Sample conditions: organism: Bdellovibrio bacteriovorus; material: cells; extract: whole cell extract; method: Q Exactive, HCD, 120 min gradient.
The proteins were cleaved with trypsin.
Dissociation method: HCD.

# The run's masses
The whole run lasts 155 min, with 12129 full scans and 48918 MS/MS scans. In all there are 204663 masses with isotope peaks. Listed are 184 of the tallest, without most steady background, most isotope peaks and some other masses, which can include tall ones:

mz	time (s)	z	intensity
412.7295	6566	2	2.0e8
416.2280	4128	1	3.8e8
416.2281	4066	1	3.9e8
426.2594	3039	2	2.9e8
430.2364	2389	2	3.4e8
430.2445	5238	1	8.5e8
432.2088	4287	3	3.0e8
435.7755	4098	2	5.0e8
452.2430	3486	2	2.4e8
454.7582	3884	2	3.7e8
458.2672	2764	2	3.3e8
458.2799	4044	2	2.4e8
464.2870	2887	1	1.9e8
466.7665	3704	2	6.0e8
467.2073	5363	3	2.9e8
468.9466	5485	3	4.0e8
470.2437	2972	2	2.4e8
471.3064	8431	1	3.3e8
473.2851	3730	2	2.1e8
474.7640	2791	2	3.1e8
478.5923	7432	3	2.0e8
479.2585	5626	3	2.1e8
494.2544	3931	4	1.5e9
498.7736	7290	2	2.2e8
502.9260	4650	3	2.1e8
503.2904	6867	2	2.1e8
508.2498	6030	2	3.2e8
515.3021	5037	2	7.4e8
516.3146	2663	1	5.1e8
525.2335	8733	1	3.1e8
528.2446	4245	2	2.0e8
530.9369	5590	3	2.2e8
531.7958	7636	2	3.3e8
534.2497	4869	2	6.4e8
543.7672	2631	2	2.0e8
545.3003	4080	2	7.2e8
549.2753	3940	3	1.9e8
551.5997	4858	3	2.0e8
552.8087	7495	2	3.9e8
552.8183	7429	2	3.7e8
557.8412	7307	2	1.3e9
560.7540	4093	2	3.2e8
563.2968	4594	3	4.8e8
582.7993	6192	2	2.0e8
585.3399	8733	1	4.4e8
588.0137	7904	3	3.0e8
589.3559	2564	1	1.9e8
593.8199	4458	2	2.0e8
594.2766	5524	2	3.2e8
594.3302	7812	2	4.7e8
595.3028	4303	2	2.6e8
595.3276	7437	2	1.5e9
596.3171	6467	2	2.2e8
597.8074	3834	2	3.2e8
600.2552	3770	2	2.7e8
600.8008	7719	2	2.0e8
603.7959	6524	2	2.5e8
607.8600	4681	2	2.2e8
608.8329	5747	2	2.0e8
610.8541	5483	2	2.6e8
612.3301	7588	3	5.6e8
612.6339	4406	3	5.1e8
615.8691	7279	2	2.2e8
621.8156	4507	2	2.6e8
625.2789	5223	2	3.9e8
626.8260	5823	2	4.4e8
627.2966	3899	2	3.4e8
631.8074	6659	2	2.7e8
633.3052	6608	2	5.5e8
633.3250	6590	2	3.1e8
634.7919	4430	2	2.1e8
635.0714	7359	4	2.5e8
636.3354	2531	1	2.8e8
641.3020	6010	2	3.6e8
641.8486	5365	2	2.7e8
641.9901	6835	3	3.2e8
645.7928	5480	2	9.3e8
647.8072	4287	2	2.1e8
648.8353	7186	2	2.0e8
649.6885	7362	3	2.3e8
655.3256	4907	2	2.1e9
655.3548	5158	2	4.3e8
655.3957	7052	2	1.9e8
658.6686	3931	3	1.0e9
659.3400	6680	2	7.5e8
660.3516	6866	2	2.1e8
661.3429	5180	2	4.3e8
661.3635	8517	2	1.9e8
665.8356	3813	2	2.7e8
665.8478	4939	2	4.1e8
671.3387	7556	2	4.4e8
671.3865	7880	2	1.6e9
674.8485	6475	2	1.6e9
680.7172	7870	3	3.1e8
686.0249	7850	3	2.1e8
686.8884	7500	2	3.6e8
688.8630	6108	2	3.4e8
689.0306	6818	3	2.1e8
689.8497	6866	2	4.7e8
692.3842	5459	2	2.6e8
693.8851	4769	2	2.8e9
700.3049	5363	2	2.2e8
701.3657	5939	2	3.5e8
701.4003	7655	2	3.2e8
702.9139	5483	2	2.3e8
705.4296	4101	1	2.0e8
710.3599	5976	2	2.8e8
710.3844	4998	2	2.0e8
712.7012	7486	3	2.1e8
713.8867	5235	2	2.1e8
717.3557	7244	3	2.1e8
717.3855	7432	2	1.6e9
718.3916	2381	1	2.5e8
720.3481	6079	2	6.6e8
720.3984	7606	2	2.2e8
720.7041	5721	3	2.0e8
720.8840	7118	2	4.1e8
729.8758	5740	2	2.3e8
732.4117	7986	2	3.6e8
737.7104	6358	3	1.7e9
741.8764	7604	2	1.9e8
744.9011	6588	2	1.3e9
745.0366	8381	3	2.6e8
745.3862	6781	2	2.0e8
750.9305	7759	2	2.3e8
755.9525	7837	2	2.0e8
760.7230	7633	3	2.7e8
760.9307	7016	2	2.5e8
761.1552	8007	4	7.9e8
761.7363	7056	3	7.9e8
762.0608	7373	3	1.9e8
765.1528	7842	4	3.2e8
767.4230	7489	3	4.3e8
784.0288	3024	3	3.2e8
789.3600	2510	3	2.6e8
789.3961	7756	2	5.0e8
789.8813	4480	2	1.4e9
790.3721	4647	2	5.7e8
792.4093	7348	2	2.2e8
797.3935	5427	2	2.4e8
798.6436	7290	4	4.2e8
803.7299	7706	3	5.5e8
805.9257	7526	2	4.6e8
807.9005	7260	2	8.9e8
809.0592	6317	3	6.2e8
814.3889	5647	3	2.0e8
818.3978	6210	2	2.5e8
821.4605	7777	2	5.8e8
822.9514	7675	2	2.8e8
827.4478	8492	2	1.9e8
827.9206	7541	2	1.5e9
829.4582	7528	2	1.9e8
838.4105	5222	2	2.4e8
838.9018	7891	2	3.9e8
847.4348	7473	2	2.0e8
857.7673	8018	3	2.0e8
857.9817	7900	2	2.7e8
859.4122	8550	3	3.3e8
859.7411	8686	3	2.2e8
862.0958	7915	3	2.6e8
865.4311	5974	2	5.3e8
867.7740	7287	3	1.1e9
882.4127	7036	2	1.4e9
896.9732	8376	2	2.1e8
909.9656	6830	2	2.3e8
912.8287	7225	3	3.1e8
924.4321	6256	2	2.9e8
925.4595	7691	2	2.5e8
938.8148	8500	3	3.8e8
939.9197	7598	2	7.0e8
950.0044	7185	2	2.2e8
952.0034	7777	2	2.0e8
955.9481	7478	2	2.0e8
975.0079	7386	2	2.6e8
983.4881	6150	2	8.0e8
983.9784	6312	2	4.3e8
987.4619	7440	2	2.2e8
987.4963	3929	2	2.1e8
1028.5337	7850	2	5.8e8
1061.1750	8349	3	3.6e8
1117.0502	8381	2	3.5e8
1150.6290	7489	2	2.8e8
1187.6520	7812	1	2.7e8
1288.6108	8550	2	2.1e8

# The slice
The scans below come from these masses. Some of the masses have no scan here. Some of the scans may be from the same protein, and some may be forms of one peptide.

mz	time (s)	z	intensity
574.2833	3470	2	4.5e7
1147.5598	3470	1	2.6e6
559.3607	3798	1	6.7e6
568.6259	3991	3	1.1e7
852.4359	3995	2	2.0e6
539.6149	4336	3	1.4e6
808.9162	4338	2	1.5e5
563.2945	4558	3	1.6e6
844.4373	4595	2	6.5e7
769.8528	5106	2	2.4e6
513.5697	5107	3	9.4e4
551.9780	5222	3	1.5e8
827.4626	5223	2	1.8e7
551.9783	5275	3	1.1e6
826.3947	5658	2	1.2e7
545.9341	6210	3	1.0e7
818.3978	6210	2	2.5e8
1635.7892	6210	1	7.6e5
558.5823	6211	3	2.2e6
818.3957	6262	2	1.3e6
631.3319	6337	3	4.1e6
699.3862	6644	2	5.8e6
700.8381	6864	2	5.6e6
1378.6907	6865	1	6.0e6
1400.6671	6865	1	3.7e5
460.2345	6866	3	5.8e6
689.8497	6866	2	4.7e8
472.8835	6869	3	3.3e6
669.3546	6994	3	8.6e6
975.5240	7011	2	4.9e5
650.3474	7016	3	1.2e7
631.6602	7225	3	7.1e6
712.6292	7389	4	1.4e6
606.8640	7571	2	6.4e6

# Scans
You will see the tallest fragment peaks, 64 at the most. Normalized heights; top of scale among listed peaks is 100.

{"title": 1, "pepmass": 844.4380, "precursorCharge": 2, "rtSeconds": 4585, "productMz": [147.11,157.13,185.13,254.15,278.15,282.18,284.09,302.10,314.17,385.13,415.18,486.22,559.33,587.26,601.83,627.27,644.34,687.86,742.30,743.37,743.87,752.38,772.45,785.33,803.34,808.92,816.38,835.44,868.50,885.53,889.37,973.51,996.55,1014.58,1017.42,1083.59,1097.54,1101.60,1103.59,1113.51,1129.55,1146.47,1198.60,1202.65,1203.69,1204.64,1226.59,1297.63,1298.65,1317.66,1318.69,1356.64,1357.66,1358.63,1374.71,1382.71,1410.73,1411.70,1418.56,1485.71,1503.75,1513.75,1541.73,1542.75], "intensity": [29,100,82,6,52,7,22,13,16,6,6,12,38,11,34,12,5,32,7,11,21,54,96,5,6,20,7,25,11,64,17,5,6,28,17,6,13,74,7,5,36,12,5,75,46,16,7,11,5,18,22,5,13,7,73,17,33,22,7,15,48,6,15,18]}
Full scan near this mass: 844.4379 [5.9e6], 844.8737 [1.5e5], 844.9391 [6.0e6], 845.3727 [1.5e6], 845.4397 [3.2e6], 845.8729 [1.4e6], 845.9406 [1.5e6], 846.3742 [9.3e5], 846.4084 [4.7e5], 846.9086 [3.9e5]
Proposed sequence: ALEGDTSEIGRPAIMK (confidence 0.99)
From: Elongation factor Tu (tuf, Q6MJ00)
Fragment ions: y1 = 147.11; a2 = 157.13; b2 = 185.13; y2 = 278.15; PAI internal = 282.18; EGD-H2O internal = 284.09; EGD internal = 302.10; b3 = 314.17; LEGD internal = 415.18; b5 = 486.22; y5 = 559.33; b6 = 587.26; y11++ = 601.83; y13++ = 687.86; y14-H2O++ = 743.37; y14-NH3++ = 743.87; y14++ = 752.38; y7 = 772.45; b8-H2O = 785.33; b8 = 803.34; y15++ = 808.92; p-H2O++ = 835.44; y8-NH3 = 868.50; y8 = 885.53; y9-H2O = 996.55; y9 = 1014.58; y10-H2O = 1083.59; y10 = 1101.60; b11 = 1129.55; a12 = 1198.60; y11 = 1202.65; b12 = 1226.59; b13 = 1297.63; y12 = 1317.66; y13-NH3 = 1357.66; y13 = 1374.71; b14 = 1410.73; y14-H2O = 1485.71; y14 = 1503.75
Likely also present: GTLTNGEQFDSSYDR/2 at m/z 845.37, with y5 = 627.27; y6 = 742.30; y7 = 889.37; y8 = 1017.42; y9 = 1146.47

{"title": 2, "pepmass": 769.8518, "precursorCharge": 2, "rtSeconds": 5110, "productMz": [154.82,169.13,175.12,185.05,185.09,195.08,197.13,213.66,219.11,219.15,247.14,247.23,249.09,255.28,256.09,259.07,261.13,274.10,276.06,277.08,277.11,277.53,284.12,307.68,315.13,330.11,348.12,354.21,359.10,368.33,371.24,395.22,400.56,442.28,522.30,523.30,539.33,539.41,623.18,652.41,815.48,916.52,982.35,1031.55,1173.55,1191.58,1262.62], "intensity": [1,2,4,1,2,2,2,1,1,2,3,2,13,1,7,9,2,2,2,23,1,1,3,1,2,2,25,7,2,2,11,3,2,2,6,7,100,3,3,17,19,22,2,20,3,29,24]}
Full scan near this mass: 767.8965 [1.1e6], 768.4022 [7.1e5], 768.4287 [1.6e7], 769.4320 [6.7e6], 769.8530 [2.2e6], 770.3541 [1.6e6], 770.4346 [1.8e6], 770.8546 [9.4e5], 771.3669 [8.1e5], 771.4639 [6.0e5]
Proposed sequence: M[Oxidation]EAC[Carbamidomethyl]DTYIPAPVR (confidence 0.99)
From: Elongation factor Tu (tuf, Q6MJ00)
Fragment ions: PV-CO internal = 169.13; y1 = 175.12; PV internal = 197.13; a2 = 249.09; b2-H2O = 259.07; C[Carbamidomethyl]D internal = 276.06; b2 = 277.08; b3-CH4SO = 284.12; b3-H2O = 330.11; b3 = 348.12; y3-NH3 = 354.21; y3 = 371.24; y4 = 442.28; y5-NH3 = 522.30; y5 = 539.33; b5 = 623.18; y6 = 652.41; y7 = 815.48; y8 = 916.52; y9 = 1031.55; y10 = 1191.58; y11 = 1262.62

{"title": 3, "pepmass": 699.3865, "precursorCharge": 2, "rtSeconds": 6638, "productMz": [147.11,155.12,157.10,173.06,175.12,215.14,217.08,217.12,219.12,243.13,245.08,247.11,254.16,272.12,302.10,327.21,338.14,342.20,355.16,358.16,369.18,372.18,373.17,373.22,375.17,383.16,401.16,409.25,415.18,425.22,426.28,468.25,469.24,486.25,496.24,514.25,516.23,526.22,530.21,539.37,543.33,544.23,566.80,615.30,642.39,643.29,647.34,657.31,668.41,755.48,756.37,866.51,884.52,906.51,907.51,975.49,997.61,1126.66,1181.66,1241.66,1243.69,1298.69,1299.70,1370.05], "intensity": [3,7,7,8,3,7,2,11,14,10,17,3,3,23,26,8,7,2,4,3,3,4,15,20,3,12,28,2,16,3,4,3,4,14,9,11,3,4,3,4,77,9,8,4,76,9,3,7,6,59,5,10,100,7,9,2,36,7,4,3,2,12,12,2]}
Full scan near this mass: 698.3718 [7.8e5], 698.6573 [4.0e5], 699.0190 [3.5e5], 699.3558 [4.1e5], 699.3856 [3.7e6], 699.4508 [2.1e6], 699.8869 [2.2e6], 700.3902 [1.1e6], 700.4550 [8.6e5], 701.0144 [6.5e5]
Proposed sequence: VGDEIEIVGIRPT (confidence 0.99)
From: Elongation factor Tu (tuf, Q6MJ00)
Fragment ions: b2 = 157.10; GD internal = 173.06; EI-CO internal = 215.14; DE-CO internal = 217.08; y2 = 217.12; EI internal = 243.13; DE internal = 245.08; RP internal = 254.16; b3 = 272.12; GDE internal = 302.10; GIR internal = 327.21; EIV internal = 342.20; DEI internal = 358.16; EIE internal = 372.18; a4 = 373.17; y3 = 373.22; b4-H2O = 383.16; b4 = 401.16; GDEI internal = 415.18; VGIR internal = 426.28; b5-H2O = 496.24; b5 = 514.25; y5 = 543.33; a6 = 615.30; y6 = 642.39; b6 = 643.29; y7 = 755.48; b7 = 756.37; y8-H2O = 866.51; y8 = 884.52; y9 = 997.61; y10 = 1126.66; b11 = 1181.66; y11 = 1241.66; y12 = 1298.69; y12 13C = 1299.70

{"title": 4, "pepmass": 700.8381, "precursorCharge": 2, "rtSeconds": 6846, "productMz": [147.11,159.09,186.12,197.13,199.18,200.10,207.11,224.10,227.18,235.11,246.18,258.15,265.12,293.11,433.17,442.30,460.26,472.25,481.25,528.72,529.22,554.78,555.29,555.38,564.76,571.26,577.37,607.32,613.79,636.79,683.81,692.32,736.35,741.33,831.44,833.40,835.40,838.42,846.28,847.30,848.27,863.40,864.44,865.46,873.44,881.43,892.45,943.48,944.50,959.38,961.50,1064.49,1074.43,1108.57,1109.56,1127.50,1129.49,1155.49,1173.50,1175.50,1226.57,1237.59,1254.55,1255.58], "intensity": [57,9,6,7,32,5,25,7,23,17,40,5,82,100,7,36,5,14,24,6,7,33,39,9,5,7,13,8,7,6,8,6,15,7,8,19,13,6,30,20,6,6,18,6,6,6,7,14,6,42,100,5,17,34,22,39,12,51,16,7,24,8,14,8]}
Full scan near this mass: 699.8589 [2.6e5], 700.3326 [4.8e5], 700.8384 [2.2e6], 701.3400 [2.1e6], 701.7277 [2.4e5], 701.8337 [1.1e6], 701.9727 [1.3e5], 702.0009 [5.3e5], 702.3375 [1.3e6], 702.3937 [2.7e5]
Proposed sequence: YEFPGDDIPVVK with a sodium ion in place of a proton (+21.982 Da) (unlocalised) (confidence 0.90)
From: Elongation factor Tu (tuf, Q6MJ00)
Fragment ions: y1 = 147.11; PV internal = 197.13; y2 = 246.18; a2 = 265.12; b2 = 293.11; y4 = 442.30; y9-H2O++ = 472.25; y9++ = 481.25; y10++ = 554.78; y10++ 13C = 555.29; y5 = 555.38; p-NH3++ = 692.32; b7 = 846.28; y8 = 864.44; y9-H2O = 943.48; b8 = 959.38; y9 = 961.50; y10 = 1108.57; a10 = 1127.50; b10 = 1155.49; a11 = 1226.57; y11 = 1237.59; b11 = 1254.55

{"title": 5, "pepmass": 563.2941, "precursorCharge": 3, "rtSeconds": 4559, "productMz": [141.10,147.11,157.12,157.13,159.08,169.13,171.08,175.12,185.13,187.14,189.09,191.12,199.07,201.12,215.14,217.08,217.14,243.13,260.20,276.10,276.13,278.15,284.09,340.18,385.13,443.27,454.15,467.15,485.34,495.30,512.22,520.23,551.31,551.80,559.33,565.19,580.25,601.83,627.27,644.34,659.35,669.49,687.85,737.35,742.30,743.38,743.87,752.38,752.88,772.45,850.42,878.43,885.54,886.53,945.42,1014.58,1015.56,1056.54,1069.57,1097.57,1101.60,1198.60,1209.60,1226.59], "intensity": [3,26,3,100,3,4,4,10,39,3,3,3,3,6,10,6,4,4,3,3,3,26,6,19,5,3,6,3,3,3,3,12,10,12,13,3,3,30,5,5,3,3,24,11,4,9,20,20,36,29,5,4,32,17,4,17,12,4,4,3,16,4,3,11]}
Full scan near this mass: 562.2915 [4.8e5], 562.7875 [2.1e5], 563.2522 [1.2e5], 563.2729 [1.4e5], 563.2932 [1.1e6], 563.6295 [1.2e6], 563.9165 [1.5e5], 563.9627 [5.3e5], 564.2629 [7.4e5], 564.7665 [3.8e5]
Same neutral mass as scan 1, at another charge and at about the same time. Recurring here: scan 1's y5, y7, y8, y9, y10, y11++, y13++ and y14++.
Proposed sequence: ALEGDTSEIGRPAIMK (confidence 0.99)
From: Elongation factor Tu (tuf, Q6MJ00)
Fragment ions: y1 = 147.11; a2 = 157.13; TS-H2O internal = 171.08; b2 = 185.13; TS internal = 189.09; DT-H2O internal = 199.07; LE-CO internal = 215.14; DT internal = 217.08; LE internal = 243.13; y2 = 278.15; y8++ = 443.27; y10++ = 551.31; y10++ 13C = 551.80; y5 = 559.33; y11++ = 601.83; y12++ = 659.35; y13++ = 687.85; y14-H2O++ = 743.38; y14-NH3++ = 743.87; y14++ = 752.38; y14++ 13C = 752.88; y7 = 772.45; y8 = 885.54; y9 = 1014.58; y10 = 1101.60; a12 = 1198.60; b12 = 1226.59

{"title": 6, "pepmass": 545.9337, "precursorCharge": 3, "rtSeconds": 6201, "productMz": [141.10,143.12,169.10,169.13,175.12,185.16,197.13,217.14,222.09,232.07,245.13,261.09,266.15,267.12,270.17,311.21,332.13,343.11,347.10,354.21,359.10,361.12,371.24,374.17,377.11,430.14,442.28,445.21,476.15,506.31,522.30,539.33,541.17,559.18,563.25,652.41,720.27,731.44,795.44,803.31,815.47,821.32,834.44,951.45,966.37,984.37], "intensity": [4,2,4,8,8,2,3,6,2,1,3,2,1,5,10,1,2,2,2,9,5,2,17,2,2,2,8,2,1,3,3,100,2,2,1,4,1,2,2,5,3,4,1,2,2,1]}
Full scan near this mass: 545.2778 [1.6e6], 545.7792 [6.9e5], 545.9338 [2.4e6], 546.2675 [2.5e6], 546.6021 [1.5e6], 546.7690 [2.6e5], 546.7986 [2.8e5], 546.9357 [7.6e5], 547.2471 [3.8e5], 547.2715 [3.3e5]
Relative to scan 2, this peptide measures about 97.09 Da heavier. Shared peaks include scan 2's y1, y3, y4, y5, y6 and y7. Shifted by that mass: that scan's b2 to 374.17 (b3 here), b3 to 445.21 (b4 here), b5 to 720.27 (b6 here).
Proposed sequence: LMEAC[Carbamidomethyl]DTYIPAPVR (confidence 0.99)
From: Elongation factor Tu (tuf, Q6MJ00)
Fragment ions: PA-CO internal = 141.10; PA internal = 169.10; PV-CO internal = 169.13; y1 = 175.12; PV internal = 197.13; a2 = 217.14; AC[Carbamidomethyl] internal = 232.07; b2 = 245.13; ME internal = 261.09; PAP internal = 266.15; y5++ = 270.17; MEA internal = 332.13; EAC[Carbamidomethyl]-H2O internal = 343.11; AC[Carbamidomethyl]D internal = 347.10; y3-NH3 = 354.21; C[Carbamidomethyl]DT-H2O internal = 359.10; EAC[Carbamidomethyl] internal = 361.12; y3 = 371.24; b3 = 374.17; C[Carbamidomethyl]DT internal = 377.11; y4 = 442.28; b4 = 445.21; EAC[Carbamidomethyl]D internal = 476.15; y5-NH3 = 522.30; y5 = 539.33; y6 = 652.41; b6 = 720.27; b7-H2O = 803.31; y7 = 815.47; b7 = 821.32; b8-H2O = 966.37; b8 = 984.37

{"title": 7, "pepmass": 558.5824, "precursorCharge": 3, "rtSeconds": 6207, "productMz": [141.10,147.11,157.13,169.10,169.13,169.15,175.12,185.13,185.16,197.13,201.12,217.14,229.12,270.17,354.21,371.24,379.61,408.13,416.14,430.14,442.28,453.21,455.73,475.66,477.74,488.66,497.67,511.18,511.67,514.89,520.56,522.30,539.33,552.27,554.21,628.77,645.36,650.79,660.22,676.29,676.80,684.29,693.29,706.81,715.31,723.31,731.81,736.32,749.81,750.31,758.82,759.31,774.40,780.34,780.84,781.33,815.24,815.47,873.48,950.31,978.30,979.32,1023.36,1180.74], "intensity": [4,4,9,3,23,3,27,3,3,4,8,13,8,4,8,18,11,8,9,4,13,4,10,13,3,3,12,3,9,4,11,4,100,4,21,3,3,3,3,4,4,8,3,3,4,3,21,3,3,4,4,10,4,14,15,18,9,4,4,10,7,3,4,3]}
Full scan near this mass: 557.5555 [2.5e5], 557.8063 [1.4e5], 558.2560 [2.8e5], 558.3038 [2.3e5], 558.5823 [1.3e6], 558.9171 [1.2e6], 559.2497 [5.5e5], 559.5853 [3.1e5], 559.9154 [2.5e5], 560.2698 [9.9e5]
Relative to scan 6, this peptide measures about 37.95 Da heavier. The peaks in common include that scan's y1, y3, y4, y5, y5++ and y7.
Proposed sequence: LMEAC[Carbamidomethyl]DTYIPAPVR and a calcium ion in place of two protons (+37.947 Da), position not fixed by the fragments (confidence 0.90)
From: Elongation factor Tu (tuf, Q6MJ00)
Fragment ions: y1 = 175.12; a2 = 217.14; y5++ = 270.17; y3-NH3 = 354.21; y3 = 371.24; y4 = 442.28; y5-NH3 = 522.30; y5 = 539.33; y11++ = 650.79; y12-NH3++ = 706.81; y12++ = 715.31; y13++ = 780.84; y13++ 13C = 781.33; y7 = 815.47

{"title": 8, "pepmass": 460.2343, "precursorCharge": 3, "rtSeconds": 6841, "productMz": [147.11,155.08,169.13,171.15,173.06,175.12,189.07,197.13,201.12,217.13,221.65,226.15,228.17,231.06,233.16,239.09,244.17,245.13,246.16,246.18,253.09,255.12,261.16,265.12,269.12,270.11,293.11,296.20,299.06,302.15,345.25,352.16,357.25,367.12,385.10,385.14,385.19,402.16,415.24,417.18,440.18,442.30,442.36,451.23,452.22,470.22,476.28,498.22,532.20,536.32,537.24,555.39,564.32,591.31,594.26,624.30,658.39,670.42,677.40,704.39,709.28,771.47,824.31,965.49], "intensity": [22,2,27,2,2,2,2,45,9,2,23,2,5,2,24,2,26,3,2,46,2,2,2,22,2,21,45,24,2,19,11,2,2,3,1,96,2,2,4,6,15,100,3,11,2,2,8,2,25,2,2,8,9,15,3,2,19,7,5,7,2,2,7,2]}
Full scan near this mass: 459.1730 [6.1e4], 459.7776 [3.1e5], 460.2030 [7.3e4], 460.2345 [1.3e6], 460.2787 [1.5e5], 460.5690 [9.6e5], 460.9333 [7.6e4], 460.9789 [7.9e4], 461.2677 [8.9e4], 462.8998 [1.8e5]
Against scan 4, the neutral mass is about 21.98 Da lighter. The peaks in common include that scan's b2, y1, y2, y4 and y5. Moved by the same mass: scan 4's b7 to 824.31.
Proposed sequence: YEFPGDDIPVVK (confidence 0.99)
From: Elongation factor Tu (tuf, Q6MJ00)
Fragment ions: y1 = 147.11; y4++ = 221.65; y2-H2O = 228.17; y2 = 246.18; a2 = 265.12; PGD internal = 270.11; b2 = 293.11; PVV internal = 296.20; FPG internal = 302.15; y3 = 345.25; PGDD internal = 385.14; FPGD internal = 417.18; b3 = 440.18; y4 = 442.30; PGDDI internal = 498.22; b4 = 537.24; y5 = 555.39; b5 = 594.26; y6 = 670.42; b6 = 709.28; b7 = 824.31

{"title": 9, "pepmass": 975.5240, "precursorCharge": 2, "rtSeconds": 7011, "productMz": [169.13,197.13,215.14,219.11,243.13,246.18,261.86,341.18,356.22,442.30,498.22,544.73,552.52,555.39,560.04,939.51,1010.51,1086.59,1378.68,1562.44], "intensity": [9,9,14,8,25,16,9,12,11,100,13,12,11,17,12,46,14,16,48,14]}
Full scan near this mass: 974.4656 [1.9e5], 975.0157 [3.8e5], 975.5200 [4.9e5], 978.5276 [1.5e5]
Proposed sequence: ELLSKYEFPGDDIPVVK picked at isotope +1 (confidence 0.90)
From: Elongation factor Tu (tuf, Q6MJ00)
Fragment ions: PV-CO internal = 169.13; PV internal = 197.13; a2 = 215.14; b2 = 243.13; y2 = 246.18; b3 = 356.22; y4 = 442.30; PGDDI internal = 498.22; y5 = 555.39; y9 = 939.51; b8 = 1010.51; y10 = 1086.59; y12 = 1378.68

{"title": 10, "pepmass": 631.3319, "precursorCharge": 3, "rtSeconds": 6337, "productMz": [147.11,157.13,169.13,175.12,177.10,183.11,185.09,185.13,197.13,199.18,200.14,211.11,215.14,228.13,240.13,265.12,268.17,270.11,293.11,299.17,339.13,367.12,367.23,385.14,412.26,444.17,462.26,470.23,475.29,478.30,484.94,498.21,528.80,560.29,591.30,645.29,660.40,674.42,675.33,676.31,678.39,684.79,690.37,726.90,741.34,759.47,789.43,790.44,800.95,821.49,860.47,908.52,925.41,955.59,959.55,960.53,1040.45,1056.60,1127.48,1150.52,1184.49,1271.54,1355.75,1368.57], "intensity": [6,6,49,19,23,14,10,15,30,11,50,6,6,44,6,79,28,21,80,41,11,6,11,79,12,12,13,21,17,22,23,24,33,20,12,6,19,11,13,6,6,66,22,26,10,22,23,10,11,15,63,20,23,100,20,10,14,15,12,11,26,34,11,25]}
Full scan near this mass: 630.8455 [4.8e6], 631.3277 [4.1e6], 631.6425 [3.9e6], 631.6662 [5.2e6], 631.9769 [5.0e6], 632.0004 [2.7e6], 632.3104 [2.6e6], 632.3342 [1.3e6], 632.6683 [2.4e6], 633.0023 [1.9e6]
Compared with scan 8, the neutral mass is about 513.29 Da heavier. Recurring here: scan 8's b2 and y1. Moved by the same mass, divided by the ion's charge: that scan's y2 to 759.47 (y7 here), y4 to 955.59 (y9 here), y4++ to 478.30 (y9++ here).
Proposed sequence: YEFPGDDIPVVK[Carbamidomethyl]GSALK (confidence 0.75)
From: Elongation factor Tu (tuf, Q6MJ00), if the peptide is right
Fragment ions: y1 = 147.11; a2 = 265.12; PGD internal = 270.11; b2 = 293.11; PGDD internal = 385.14; y5 = 475.29; y9++ = 478.30; y14+++ = 484.94; y6 = 660.40; y13++ = 678.39; y14++ = 726.90; y7 = 759.47; y9 = 955.59; y13 = 1355.75

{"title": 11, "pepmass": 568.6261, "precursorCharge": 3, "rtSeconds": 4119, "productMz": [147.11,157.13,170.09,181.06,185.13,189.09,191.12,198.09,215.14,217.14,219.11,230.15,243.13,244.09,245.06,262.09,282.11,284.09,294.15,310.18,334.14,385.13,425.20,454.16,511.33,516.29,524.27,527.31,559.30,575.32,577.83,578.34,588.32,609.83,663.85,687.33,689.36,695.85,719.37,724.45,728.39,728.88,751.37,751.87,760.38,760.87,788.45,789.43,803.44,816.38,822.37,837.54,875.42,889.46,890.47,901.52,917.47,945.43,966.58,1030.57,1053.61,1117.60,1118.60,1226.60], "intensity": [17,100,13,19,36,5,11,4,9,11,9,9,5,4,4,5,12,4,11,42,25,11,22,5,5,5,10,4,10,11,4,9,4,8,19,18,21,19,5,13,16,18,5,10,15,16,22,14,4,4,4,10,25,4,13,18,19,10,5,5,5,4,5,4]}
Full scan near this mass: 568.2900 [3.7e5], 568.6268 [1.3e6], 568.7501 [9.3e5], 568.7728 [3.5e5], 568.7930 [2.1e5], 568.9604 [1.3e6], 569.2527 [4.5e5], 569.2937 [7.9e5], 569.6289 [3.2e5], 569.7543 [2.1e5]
Against scan 1, the neutral mass is about 16.00 Da heavier. Shared peaks include that scan's b2, b12 and y1. Moved by the same mass: that scan's y2 to 294.15, y5 to 575.32, y7 to 788.45, y8 to 901.52, y9 to 1030.57.
Proposed sequence: ALEGDTSEIGRPAIM[Oxidation]K (confidence 0.99)
From: Elongation factor Tu (tuf, Q6MJ00)
Fragment ions: y1 = 147.11; a2 = 157.13; b2 = 185.13; y2-CH4SO = 230.15; y2 = 294.15; y5-CH4SO = 511.33; y10++ = 559.30; y5 = 575.32; y11-CH4SO++ = 577.83; y11++ = 609.83; y13-CH4SO++ = 663.85; y13-NH3++ = 687.33; y13++ = 695.85; y7-CH4SO = 724.45; y14-H2O++ = 751.37; y14-NH3++ = 751.87; y14++ = 760.38; y14++ 13C = 760.87; y7 = 788.45; y8 = 901.52; y9-CH4SO = 966.58; y9 = 1030.57; y10-CH4SO = 1053.61; y10 = 1117.60; y10 13C = 1118.60; b12 = 1226.60

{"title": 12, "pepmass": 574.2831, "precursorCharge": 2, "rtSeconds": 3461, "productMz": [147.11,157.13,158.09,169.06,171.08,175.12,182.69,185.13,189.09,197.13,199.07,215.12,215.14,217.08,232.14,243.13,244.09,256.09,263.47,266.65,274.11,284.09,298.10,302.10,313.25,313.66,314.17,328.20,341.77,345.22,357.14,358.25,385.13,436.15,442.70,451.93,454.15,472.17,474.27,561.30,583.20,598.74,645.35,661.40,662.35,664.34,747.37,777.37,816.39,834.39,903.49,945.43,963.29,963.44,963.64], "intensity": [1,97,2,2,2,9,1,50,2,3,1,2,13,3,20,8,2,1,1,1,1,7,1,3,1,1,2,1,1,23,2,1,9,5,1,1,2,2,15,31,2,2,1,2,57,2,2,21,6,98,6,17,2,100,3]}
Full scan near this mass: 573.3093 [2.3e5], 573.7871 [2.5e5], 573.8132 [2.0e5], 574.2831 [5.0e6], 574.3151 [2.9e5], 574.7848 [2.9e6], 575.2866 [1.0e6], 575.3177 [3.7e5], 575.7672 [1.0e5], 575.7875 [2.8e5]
Compared with scan 5, the neutral mass is about 540.31 Da lighter. The peaks in common include that scan's b2. Shifted by that mass: that scan's y7 to 232.14 (y2 here), y8 to 345.22 (y3 here), y9 to 474.27 (y4 here), y10 to 561.30 (y5 here).
Proposed sequence: ALEGDTSEIGR (confidence 0.99)
From: Elongation factor Tu (tuf, Q6MJ00)
Fragment ions: a2 = 157.13; y1-NH3 = 158.09; TS-H2O internal = 171.08; y1 = 175.12; b2 = 185.13; TS internal = 189.09; DT-H2O internal = 199.07; LE-CO internal = 215.14; DT internal = 217.08; y2 = 232.14; LE internal = 243.13; GDT-H2O internal = 256.09; GDT internal = 274.11; EGD-H2O internal = 284.09; EGD internal = 302.10; b3 = 314.17; y3-NH3 = 328.20; y3 = 345.22; y4 = 474.27; y5 = 561.30; y6 = 662.35; y7 = 777.37; y8-H2O = 816.39; y8 = 834.39; y9-H2O = 945.43; y9 = 963.44

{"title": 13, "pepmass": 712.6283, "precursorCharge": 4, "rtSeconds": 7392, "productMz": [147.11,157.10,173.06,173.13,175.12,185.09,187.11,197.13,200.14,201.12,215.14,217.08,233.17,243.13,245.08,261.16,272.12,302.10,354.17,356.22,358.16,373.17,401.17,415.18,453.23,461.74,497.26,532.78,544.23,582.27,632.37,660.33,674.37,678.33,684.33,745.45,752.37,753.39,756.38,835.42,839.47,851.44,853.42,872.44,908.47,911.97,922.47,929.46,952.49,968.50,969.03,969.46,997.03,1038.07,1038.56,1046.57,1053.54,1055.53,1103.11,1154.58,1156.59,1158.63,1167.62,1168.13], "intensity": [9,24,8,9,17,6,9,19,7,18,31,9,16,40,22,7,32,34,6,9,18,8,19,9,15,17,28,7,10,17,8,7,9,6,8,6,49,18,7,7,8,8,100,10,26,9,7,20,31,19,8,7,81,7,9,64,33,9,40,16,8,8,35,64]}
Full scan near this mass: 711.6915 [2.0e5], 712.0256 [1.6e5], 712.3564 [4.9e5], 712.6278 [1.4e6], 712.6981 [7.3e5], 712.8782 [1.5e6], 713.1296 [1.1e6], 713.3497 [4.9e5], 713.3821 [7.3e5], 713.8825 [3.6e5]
Compared with scan 3, the neutral mass is about 1449.73 Da heavier. The peaks in common include scan 3's b2, b3, b4 and b7.
Proposed sequence: VGDEIEIVGIRPTQK[Carboxymethyl]TTVTGIEMFR (confidence 0.70)
From: Elongation factor Tu (tuf, Q6MJ00), if the peptide is right
Fragment ions: b2 = 157.10; GD internal = 173.06; TV-CO internal = 173.13; y1 = 175.12; TV internal = 201.12; EI-CO internal = 215.14; DE-CO internal = 217.08; EI internal = 243.13; DE internal = 245.08; b3 = 272.12; GDE internal = 302.10; IEI internal = 356.22; DEI internal = 358.16; a4 = 373.17; b4 = 401.17; GDEI internal = 415.18; y3 = 453.23; y4 = 582.27; y5-NH3 = 678.33; y6 = 752.37; b7 = 756.38; y7-H2O = 835.42; y7 = 853.42; y15++ = 911.97; y8 = 952.49; y17++ = 997.03; y18++ = 1046.57; y9 = 1053.54; y19++ = 1103.11; y10 = 1154.58; y20-H2O++ = 1158.63; y20++ = 1167.62; y20++ 13C = 1168.13

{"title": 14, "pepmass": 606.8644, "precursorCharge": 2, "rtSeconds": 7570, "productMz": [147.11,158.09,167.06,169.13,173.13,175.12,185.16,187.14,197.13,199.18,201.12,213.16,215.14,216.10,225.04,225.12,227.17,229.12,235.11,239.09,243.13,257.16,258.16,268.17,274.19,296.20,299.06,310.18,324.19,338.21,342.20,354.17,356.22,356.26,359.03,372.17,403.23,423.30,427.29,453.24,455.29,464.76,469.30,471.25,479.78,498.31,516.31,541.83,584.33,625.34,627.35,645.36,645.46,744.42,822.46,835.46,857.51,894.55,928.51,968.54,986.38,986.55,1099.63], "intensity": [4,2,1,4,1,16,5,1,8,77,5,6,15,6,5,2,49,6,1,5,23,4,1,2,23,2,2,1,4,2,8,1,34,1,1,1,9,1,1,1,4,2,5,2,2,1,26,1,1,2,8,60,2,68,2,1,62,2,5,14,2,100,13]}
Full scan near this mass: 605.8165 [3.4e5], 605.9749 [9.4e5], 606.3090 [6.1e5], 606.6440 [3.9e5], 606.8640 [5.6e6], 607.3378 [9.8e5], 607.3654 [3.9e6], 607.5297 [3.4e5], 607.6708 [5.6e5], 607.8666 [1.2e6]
Proposed sequence: LLELVELEVR (confidence 0.99)
From: Elongation factor Tu (tuf, Q6MJ00)
Fragment ions: y1-NH3 = 158.09; y1 = 175.12; LV-CO internal = 185.16; a2 = 199.18; VE-CO internal = 201.12; LV internal = 213.16; LE-CO internal = 215.14; LE-H2O internal = 225.12; b2 = 227.17; VE internal = 229.12; LE internal = 243.13; y2-NH3 = 257.16; y2 = 274.19; ELV-H2O internal = 324.19; b3-H2O = 338.21; ELV internal = 342.20; ELE-H2O internal = 354.17; b3 = 356.22; ELE internal = 372.17; y3 = 403.23; LELV internal = 455.29; b4 = 469.30; ELVE internal = 471.25; y4-H2O = 498.31; y4 = 516.31; y5-H2O = 627.35; y5 = 645.36; y6 = 744.42; y7 = 857.51; y8-H2O = 968.54; y8 = 986.55; y9 = 1099.63

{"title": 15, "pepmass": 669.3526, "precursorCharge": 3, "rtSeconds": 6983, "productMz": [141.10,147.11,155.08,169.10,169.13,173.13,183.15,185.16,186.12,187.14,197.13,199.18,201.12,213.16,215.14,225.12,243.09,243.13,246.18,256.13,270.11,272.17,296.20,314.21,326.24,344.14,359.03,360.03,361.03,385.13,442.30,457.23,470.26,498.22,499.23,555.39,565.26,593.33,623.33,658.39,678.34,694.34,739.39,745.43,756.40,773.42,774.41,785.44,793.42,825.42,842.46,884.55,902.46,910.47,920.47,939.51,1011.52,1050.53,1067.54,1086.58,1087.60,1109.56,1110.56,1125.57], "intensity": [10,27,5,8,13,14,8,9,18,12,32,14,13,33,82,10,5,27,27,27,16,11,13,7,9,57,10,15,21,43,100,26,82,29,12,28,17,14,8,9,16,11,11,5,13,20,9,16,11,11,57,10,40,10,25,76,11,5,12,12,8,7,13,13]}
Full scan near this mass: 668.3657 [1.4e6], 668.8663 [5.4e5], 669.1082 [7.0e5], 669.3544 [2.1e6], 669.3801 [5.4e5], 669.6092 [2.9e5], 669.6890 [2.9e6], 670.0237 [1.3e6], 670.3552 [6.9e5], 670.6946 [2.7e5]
Against scan 8, this peptide measures about 627.35 Da heavier. Shared peaks include scan 8's y1, y2, y4 and y5. Moved by the same mass: that scan's b2 to 920.47 (b7 here), b3 to 1067.54 (b8 here).
Proposed sequence: ELLSK[Carbamidomethyl]YEFPGDDIPVVK (confidence 0.70)
From: Elongation factor Tu (tuf, Q6MJ00), if the peptide is right
Fragment ions: y1 = 147.11; PG internal = 155.08; PV-CO internal = 169.13; y3++ = 173.13; PV internal = 197.13; LS internal = 201.12; a2 = 215.14; b2-H2O = 225.12; b2 = 243.13; y2 = 246.18; PGD internal = 270.11; PVV internal = 296.20; LLS internal = 314.21; DDI internal = 344.14; PGDD internal = 385.13; y4 = 442.30; y9++ = 470.26; PGDDI internal = 498.22; y5 = 555.39; SK[Carbamidomethyl]YE internal = 565.26; b6-H2O = 773.42; y7 = 785.44; y8 = 842.46; b7-H2O = 902.46; b7 = 920.47; y9 = 939.51; b8 = 1067.54; y10 = 1086.58

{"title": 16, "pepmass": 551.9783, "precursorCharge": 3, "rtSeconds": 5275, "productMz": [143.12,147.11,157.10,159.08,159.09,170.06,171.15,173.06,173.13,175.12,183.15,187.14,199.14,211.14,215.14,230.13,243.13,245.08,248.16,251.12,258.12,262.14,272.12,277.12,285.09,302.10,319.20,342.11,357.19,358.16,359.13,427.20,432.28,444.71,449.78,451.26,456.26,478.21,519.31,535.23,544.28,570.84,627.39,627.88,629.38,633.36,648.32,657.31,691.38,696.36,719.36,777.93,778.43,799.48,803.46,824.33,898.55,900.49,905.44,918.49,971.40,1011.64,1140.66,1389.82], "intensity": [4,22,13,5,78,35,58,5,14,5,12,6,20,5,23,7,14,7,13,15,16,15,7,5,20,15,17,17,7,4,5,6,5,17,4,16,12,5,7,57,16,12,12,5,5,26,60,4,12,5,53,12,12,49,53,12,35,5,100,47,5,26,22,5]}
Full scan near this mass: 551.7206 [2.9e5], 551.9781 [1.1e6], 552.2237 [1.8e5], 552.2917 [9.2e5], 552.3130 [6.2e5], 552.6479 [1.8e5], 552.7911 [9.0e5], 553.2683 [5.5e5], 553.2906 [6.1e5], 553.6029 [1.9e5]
Relative to scan 3, the neutral mass is about 256.15 Da heavier. Recurring here: that scan's b2 and b3. Moved by the same mass: scan 3's y3 to 629.38 (y5 here), y5 to 799.48 (y7 here), y6 to 898.55 (y8 here), y7 to 1011.64 (y9 here), y8 to 1140.66 (y10 here).
Proposed sequence: VGDEIEIVGIRPTQK (confidence 0.98)
From: Elongation factor Tu (tuf, Q6MJ00)
Fragment ions: y1 = 147.11; b2 = 157.10; b3 = 272.12; y8++ = 449.78; y10++ = 570.84; y11++ = 627.39; y5 = 629.38; y14++ = 777.93; y14++ 13C = 778.43; y7 = 799.48; y8 = 898.55; y9 = 1011.64; y10 = 1140.66
Likely also present: VVWAIGSEDK/2 at m/z 552.29, with b2 = 199.14; y2 = 262.14; b4 = 456.26; y4 = 478.21; y5 = 535.23; y6 = 648.32; y7 = 719.36; y8 = 905.44

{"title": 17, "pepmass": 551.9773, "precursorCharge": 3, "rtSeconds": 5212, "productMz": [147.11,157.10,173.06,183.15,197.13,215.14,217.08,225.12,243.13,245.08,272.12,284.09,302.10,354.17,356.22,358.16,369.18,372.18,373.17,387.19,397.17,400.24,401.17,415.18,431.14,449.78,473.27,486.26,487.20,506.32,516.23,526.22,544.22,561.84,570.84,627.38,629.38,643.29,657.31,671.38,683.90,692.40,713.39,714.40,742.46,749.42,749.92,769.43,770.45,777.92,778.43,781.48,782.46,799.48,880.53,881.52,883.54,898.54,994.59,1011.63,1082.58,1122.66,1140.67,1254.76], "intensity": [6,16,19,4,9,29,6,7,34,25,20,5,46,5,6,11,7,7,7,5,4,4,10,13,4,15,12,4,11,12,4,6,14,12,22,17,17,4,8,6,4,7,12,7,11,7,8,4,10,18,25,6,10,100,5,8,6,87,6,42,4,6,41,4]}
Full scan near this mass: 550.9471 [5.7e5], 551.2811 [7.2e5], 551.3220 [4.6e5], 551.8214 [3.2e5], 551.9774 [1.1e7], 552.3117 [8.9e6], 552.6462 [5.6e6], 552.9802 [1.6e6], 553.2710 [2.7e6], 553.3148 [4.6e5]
Same precursor as scan 16. Shared peaks include scan 16's y7, y8, y8++, y9, y10, y10++, y11++ and y14++.
Proposed sequence: VGDEIEIVGIRPTQK (confidence 0.99)
From: Elongation factor Tu (tuf, Q6MJ00)
Fragment ions: y1 = 147.11; b2 = 157.10; GD internal = 173.06; EI-CO internal = 215.14; DE-CO internal = 217.08; EI-H2O internal = 225.12; EI internal = 243.13; DE internal = 245.08; b3 = 272.12; GDE-H2O internal = 284.09; GDE internal = 302.10; EIE-H2O internal = 354.17; IEI internal = 356.22; DEI internal = 358.16; EIE internal = 372.18; a4 = 373.17; y7++ = 400.24; b4 = 401.17; GDEI internal = 415.18; y8++ = 449.78; y4 = 473.27; DEIE internal = 487.20; y9++ = 506.32; y10-H2O++ = 561.84; y10++ = 570.84; y11++ = 627.38; y5 = 629.38; b6 = 643.29; y6 = 742.46; y13++ = 749.42; y13++ 13C = 749.92; y14++ = 777.92; y14++ 13C = 778.43; y7-NH3 = 782.46; y7 = 799.48; y8-H2O = 880.53; y8-NH3 = 881.52; y8 = 898.54; y9 = 1011.63; y10-H2O = 1122.66; y10 = 1140.67

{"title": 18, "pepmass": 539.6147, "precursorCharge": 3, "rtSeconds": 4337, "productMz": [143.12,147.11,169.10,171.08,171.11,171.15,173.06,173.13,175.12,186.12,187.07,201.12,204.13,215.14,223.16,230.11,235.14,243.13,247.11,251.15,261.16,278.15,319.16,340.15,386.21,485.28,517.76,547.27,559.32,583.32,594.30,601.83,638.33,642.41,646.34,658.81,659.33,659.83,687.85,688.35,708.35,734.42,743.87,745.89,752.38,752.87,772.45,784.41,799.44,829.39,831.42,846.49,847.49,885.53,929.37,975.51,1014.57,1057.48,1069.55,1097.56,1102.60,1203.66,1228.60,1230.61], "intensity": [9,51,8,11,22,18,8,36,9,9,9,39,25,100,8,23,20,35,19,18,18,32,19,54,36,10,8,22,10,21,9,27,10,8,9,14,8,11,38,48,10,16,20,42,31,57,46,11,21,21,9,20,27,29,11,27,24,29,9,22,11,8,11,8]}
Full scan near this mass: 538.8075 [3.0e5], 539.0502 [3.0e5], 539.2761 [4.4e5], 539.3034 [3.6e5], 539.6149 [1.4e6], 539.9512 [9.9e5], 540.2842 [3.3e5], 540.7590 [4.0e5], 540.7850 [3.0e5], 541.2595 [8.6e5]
Relative to scan 5, the neutral mass is about 71.04 Da lighter. Recurring here: scan 5's y2, y5, y7, y8, y9, y11++, y13++ and y14++.
Proposed sequence: LEGDTSEIGRPAIMK (confidence 0.99)
From: Elongation factor Tu (tuf, Q6MJ00)
Fragment ions: y1 = 147.11; a2 = 215.14; b2 = 243.13; y2 = 278.15; y5 = 559.32; y11++ = 601.83; y13++ = 687.85; y13++ 13C = 688.35; y14-NH3++ = 743.87; y14++ = 752.38; y7 = 772.45; y8 = 885.53; y9 = 1014.57

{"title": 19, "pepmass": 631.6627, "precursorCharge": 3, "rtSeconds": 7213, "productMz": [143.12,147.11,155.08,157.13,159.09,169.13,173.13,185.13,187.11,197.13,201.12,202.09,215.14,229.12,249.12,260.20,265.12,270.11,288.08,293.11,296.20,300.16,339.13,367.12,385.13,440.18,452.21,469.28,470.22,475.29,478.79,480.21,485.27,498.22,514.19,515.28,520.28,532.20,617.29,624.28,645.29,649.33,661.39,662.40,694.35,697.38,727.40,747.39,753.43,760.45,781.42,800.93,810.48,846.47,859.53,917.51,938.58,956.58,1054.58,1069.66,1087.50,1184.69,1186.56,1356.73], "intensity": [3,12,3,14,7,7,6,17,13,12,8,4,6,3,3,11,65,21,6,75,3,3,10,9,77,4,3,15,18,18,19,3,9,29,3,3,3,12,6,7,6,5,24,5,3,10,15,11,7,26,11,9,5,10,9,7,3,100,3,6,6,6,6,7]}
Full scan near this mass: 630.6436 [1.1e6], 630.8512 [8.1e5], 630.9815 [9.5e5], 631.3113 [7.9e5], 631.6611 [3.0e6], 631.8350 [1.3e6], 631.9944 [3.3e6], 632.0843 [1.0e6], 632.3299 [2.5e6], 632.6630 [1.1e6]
Relative to scan 8, the neutral mass is about 514.29 Da heavier. Shared peaks include that scan's b2, b3 and y1. Moved by the same mass, divided by the ion's charge: scan 8's y2 to 760.45 (y7 here), y3 to 859.53 (y8 here), y4 to 956.58 (y9 here), y4++ to 478.79 (y9++ here), y5 to 1069.66 (y10 here).
Proposed sequence: YEFPGDDIPVVK[Carboxymethyl]GSALK (confidence 0.75)
From: Elongation factor Tu (tuf, Q6MJ00), if the peptide is right
Fragment ions: y1 = 147.11; PG internal = 155.08; AL-CO internal = 157.13; PV-CO internal = 169.13; AL internal = 185.13; PV internal = 197.13; y4-NH3++ = 201.12; DI internal = 229.12; y2 = 260.20; a2 = 265.12; PGD internal = 270.11; GDD internal = 288.08; b2 = 293.11; PVV internal = 296.20; PGDD internal = 385.13; b3 = 440.18; y5 = 475.29; y9++ = 478.79; y14+++ = 485.27; PGDDI internal = 498.22; y6 = 661.39; y14++ = 727.40; y7 = 760.45; y15++ = 800.93; y8 = 859.53; y9-H2O = 938.58; y9 = 956.58; y10 = 1069.66; y11 = 1184.69; y13 = 1356.73

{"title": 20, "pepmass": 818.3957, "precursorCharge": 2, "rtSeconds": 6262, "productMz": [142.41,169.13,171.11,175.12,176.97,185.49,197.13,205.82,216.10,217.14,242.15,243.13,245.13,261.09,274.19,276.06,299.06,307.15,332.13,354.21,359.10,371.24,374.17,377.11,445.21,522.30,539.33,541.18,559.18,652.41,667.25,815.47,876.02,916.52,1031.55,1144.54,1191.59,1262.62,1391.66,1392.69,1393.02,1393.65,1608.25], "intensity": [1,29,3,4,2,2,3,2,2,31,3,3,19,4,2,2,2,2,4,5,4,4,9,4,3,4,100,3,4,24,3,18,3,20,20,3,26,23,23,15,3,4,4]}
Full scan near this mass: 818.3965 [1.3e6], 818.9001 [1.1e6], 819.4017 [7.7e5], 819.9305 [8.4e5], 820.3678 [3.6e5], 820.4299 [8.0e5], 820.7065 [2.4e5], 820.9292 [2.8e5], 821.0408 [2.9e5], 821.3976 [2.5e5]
Same neutral mass as scan 6, in a different charge state. Recurring here: scan 6's b2, b3, b4, y1, y3, y5, y6 and y7.
Proposed sequence: LMEAC[Carbamidomethyl]DTYIPAPVR (confidence 0.99)
From: Elongation factor Tu (tuf, Q6MJ00)
Fragment ions: PV-CO internal = 169.13; y1 = 175.12; PV internal = 197.13; a2 = 217.14; b2 = 245.13; ME internal = 261.09; y2 = 274.19; C[Carbamidomethyl]D internal = 276.06; MEA internal = 332.13; y3-NH3 = 354.21; y3 = 371.24; b3 = 374.17; C[Carbamidomethyl]DT internal = 377.11; b4 = 445.21; y5-NH3 = 522.30; y5 = 539.33; y6 = 652.41; y7 = 815.47; y8 = 916.52; y9 = 1031.55; y10 = 1191.59; y11 = 1262.62; y12 = 1391.66

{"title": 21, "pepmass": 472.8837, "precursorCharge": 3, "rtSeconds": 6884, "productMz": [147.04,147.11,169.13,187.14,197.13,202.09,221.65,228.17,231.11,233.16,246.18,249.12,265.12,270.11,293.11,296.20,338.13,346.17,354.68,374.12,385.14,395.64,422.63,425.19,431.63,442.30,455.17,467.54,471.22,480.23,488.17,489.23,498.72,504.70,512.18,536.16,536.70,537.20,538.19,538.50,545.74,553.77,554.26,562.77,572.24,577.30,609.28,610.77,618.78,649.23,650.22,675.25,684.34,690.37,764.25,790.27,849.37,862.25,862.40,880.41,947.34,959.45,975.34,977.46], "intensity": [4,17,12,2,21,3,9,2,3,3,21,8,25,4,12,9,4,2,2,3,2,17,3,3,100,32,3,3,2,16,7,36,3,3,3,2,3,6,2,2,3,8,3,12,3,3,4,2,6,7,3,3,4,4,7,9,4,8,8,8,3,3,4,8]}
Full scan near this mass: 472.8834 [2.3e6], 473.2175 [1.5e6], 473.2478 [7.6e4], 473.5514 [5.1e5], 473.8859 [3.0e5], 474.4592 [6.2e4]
Compared with scan 8, the neutral mass is about 37.95 Da heavier. The peaks in common include scan 8's b2, y1, y2, y4 and y4++. Shifted by that mass: scan 8's b7 to 862.25.
Proposed sequence: YEFPGDDIPVVK and a calcium ion in place of two protons (+37.947 Da), position not fixed by the fragments (confidence 0.90)
From: Elongation factor Tu (tuf, Q6MJ00)
Fragment ions: y1 = 147.11; PV-CO internal = 169.13; PV internal = 197.13; y4++ = 221.65; y2-H2O = 228.17; y2 = 246.18; a2 = 265.12; PGD internal = 270.11; b2 = 293.11; PVV internal = 296.20; y6-NH3++ = 346.17; y6++ = 354.68; y4 = 442.30; y9-H2O++ = 480.23; y9++ = 489.23; y10-H2O++ = 553.77; y10-NH3++ = 554.26; y10++ = 562.77; y11-NH3++ = 618.78; b7 = 862.25; y8-H2O = 862.40; y8 = 880.41; a8 = 947.34; y9-H2O = 959.45; b8 = 975.34; y9 = 977.46

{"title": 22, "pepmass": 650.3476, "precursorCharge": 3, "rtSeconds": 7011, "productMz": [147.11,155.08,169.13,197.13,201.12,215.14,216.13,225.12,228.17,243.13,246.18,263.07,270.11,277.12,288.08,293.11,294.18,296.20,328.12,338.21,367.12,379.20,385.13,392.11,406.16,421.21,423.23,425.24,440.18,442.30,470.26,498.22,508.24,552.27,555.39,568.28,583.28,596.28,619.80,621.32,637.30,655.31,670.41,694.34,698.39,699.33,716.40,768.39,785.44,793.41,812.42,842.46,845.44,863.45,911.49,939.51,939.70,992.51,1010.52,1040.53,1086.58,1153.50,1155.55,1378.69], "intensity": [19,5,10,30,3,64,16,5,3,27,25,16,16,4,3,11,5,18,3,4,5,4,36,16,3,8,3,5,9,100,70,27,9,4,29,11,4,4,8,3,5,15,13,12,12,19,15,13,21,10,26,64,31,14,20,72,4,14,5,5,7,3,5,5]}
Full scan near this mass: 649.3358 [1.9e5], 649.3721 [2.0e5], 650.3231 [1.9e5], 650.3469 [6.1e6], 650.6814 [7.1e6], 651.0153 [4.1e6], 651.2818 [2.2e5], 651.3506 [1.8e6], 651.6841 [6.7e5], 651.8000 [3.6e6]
Against scan 8, this peptide measures about 570.34 Da heavier. Shared peaks include scan 8's y1, y2, y4, y5 and y6. Moved by the same mass: scan 8's b2 to 863.45 (b7 here), b3 to 1010.52 (b8 here).
Proposed sequence: ELLSKYEFPGDDIPVVK (confidence 0.99)
From: Elongation factor Tu (tuf, Q6MJ00)
Fragment ions: y1 = 147.11; PG internal = 155.08; PV-CO internal = 169.13; PV internal = 197.13; LS internal = 201.12; a2 = 215.14; SK internal = 216.13; b2-H2O = 225.12; y2-H2O = 228.17; b2 = 243.13; y2 = 246.18; PGD internal = 270.11; EF internal = 277.12; GDD internal = 288.08; YE internal = 293.11; PVV internal = 296.20; b3-H2O = 338.21; SKY internal = 379.20; PGDD internal = 385.13; KYE internal = 421.21; b7-H2O++ = 423.23; b4-H2O = 425.24; YEF internal = 440.18; y4 = 442.30; y9++ = 470.26; PGDDI internal = 498.22; SKYE internal = 508.24; y5 = 555.39; y6 = 670.41; b6-H2O = 716.40; y7 = 785.44; y8 = 842.46; b7-H2O = 845.44; b7 = 863.45; y9 = 939.51; b8-H2O = 992.51; b8 = 1010.52; y10 = 1086.58; y12 = 1378.69

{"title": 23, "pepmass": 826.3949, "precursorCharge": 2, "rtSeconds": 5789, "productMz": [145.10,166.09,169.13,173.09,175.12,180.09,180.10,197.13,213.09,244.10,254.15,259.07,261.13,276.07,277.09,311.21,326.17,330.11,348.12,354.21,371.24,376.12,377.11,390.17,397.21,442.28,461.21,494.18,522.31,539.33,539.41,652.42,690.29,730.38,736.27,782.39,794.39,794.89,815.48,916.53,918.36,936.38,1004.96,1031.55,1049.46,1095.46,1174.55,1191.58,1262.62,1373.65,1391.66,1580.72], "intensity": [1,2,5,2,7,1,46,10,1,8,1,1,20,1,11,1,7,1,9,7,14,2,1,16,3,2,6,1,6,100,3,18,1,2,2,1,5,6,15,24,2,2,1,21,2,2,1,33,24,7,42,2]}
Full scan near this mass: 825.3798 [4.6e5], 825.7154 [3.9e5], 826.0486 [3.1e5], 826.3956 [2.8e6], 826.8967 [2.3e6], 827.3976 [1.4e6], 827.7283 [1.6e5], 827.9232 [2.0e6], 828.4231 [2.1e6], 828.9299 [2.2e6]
Against scan 6, this peptide measures about 16.00 Da heavier. The peaks in common include scan 6's y1, y3, y4, y5, y6 and y7. Shifted by that mass: scan 6's b2 to 261.13, b3 to 390.17, b4 to 461.21, b6 to 736.27.
Proposed sequence: LM[Oxidation]EAC[Carbamidomethyl]DTYIPAPVR (confidence 0.99)
From: Elongation factor Tu (tuf, Q6MJ00)
Fragment ions: y1 = 175.12; b2-CH4SO = 197.13; M[Oxidation]E-H2O internal = 259.07; b2 = 261.13; C[Carbamidomethyl]D internal = 276.07; M[Oxidation]E internal = 277.09; b3-CH4SO = 326.17; M[Oxidation]EA-H2O internal = 330.11; M[Oxidation]EA internal = 348.12; y3-NH3 = 354.21; y3 = 371.24; C[Carbamidomethyl]DT internal = 377.11; b3 = 390.17; b4-CH4SO = 397.21; y4 = 442.28; b4 = 461.21; y5-NH3 = 522.31; y5 = 539.33; y6 = 652.42; b6 = 736.27; p-CH4SO++ = 794.39; p-CH4SO++ 13C = 794.89; y7 = 815.48; y8 = 916.53; b8-CH4SO = 936.38; y9 = 1031.55; b9-CH4SO = 1049.46; b9-H2O = 1095.46; y10-NH3 = 1174.55; y10 = 1191.58; y11 = 1262.62; y12-H2O = 1373.65; y12 = 1391.66

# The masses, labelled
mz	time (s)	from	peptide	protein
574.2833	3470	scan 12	ALEGDTSEIGR	tuf
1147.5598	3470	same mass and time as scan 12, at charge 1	ALEGDTSEIGR	tuf
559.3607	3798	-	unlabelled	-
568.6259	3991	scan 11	ALEGDTSEIGRPAIM[Oxidation]K	tuf
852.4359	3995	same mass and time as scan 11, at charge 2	ALEGDTSEIGRPAIM[Oxidation]K	tuf
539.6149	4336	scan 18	LEGDTSEIGRPAIMK	tuf
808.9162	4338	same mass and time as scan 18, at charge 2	LEGDTSEIGRPAIMK	tuf
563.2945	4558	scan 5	ALEGDTSEIGRPAIMK	tuf
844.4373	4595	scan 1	ALEGDTSEIGRPAIMK	tuf
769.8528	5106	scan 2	M[Oxidation]EAC[Carbamidomethyl]DTYIPAPVR	tuf
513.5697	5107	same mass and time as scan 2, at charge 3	M[Oxidation]EAC[Carbamidomethyl]DTYIPAPVR	tuf
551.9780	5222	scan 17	VGDEIEIVGIRPTQK	tuf
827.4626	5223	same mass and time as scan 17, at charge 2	VGDEIEIVGIRPTQK	tuf
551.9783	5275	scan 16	VGDEIEIVGIRPTQK	tuf
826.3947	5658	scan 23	LM[Oxidation]EAC[Carbamidomethyl]DTYIPAPVR	tuf
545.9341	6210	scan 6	LMEAC[Carbamidomethyl]DTYIPAPVR	tuf
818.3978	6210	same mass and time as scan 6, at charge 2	LMEAC[Carbamidomethyl]DTYIPAPVR	tuf
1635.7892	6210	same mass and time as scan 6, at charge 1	LMEAC[Carbamidomethyl]DTYIPAPVR	tuf
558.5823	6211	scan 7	LMEAC[Carbamidomethyl]DTYIPAPVR with a calcium ion in place of two protons (+37.947 Da); the site is not settled	tuf
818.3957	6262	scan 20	LMEAC[Carbamidomethyl]DTYIPAPVR	tuf
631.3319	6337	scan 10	YEFPGDDIPVVK[Carbamidomethyl]GSALK (uncertain)	tuf, if the peptide is right
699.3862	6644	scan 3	VGDEIEIVGIRPT	tuf
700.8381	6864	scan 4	YEFPGDDIPVVK with a sodium ion in place of a proton (+21.982 Da) (unlocalised)	tuf
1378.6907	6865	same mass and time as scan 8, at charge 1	YEFPGDDIPVVK	tuf
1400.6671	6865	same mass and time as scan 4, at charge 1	YEFPGDDIPVVK and a sodium ion in place of a proton (+21.982 Da), position not fixed by the fragments	tuf
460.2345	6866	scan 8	YEFPGDDIPVVK	tuf
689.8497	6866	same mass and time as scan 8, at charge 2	YEFPGDDIPVVK	tuf
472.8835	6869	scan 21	YEFPGDDIPVVK with a calcium ion in place of two protons (+37.947 Da); the site is not settled	tuf
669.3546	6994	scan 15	ELLSK[Carbamidomethyl]YEFPGDDIPVVK (uncertain)	tuf, if the peptide is right
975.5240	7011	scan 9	ELLSKYEFPGDDIPVVK picked at isotope +1	tuf
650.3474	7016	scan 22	ELLSKYEFPGDDIPVVK	tuf
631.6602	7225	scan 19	YEFPGDDIPVVK[Carboxymethyl]GSALK (uncertain)	tuf, if the peptide is right
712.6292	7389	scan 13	VGDEIEIVGIRPTQK[Carboxymethyl]TTVTGIEMFR (uncertain)	tuf, if the peptide is right
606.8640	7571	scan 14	LLELVELEVR	tuf

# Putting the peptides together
- Scans 1, 2, 3, 4, 5, 6, 7, 8, 9, 11, 12, 14, 16, 17, 18, 20, 21, 22 and 23: 10 peptides of Elongation factor Tu (tuf, Q6MJ00). These scans cover residues 146-172, 178-207 and 241-255 of its 396 residues. Scans 10, 13, 15 and 19 may belong here too.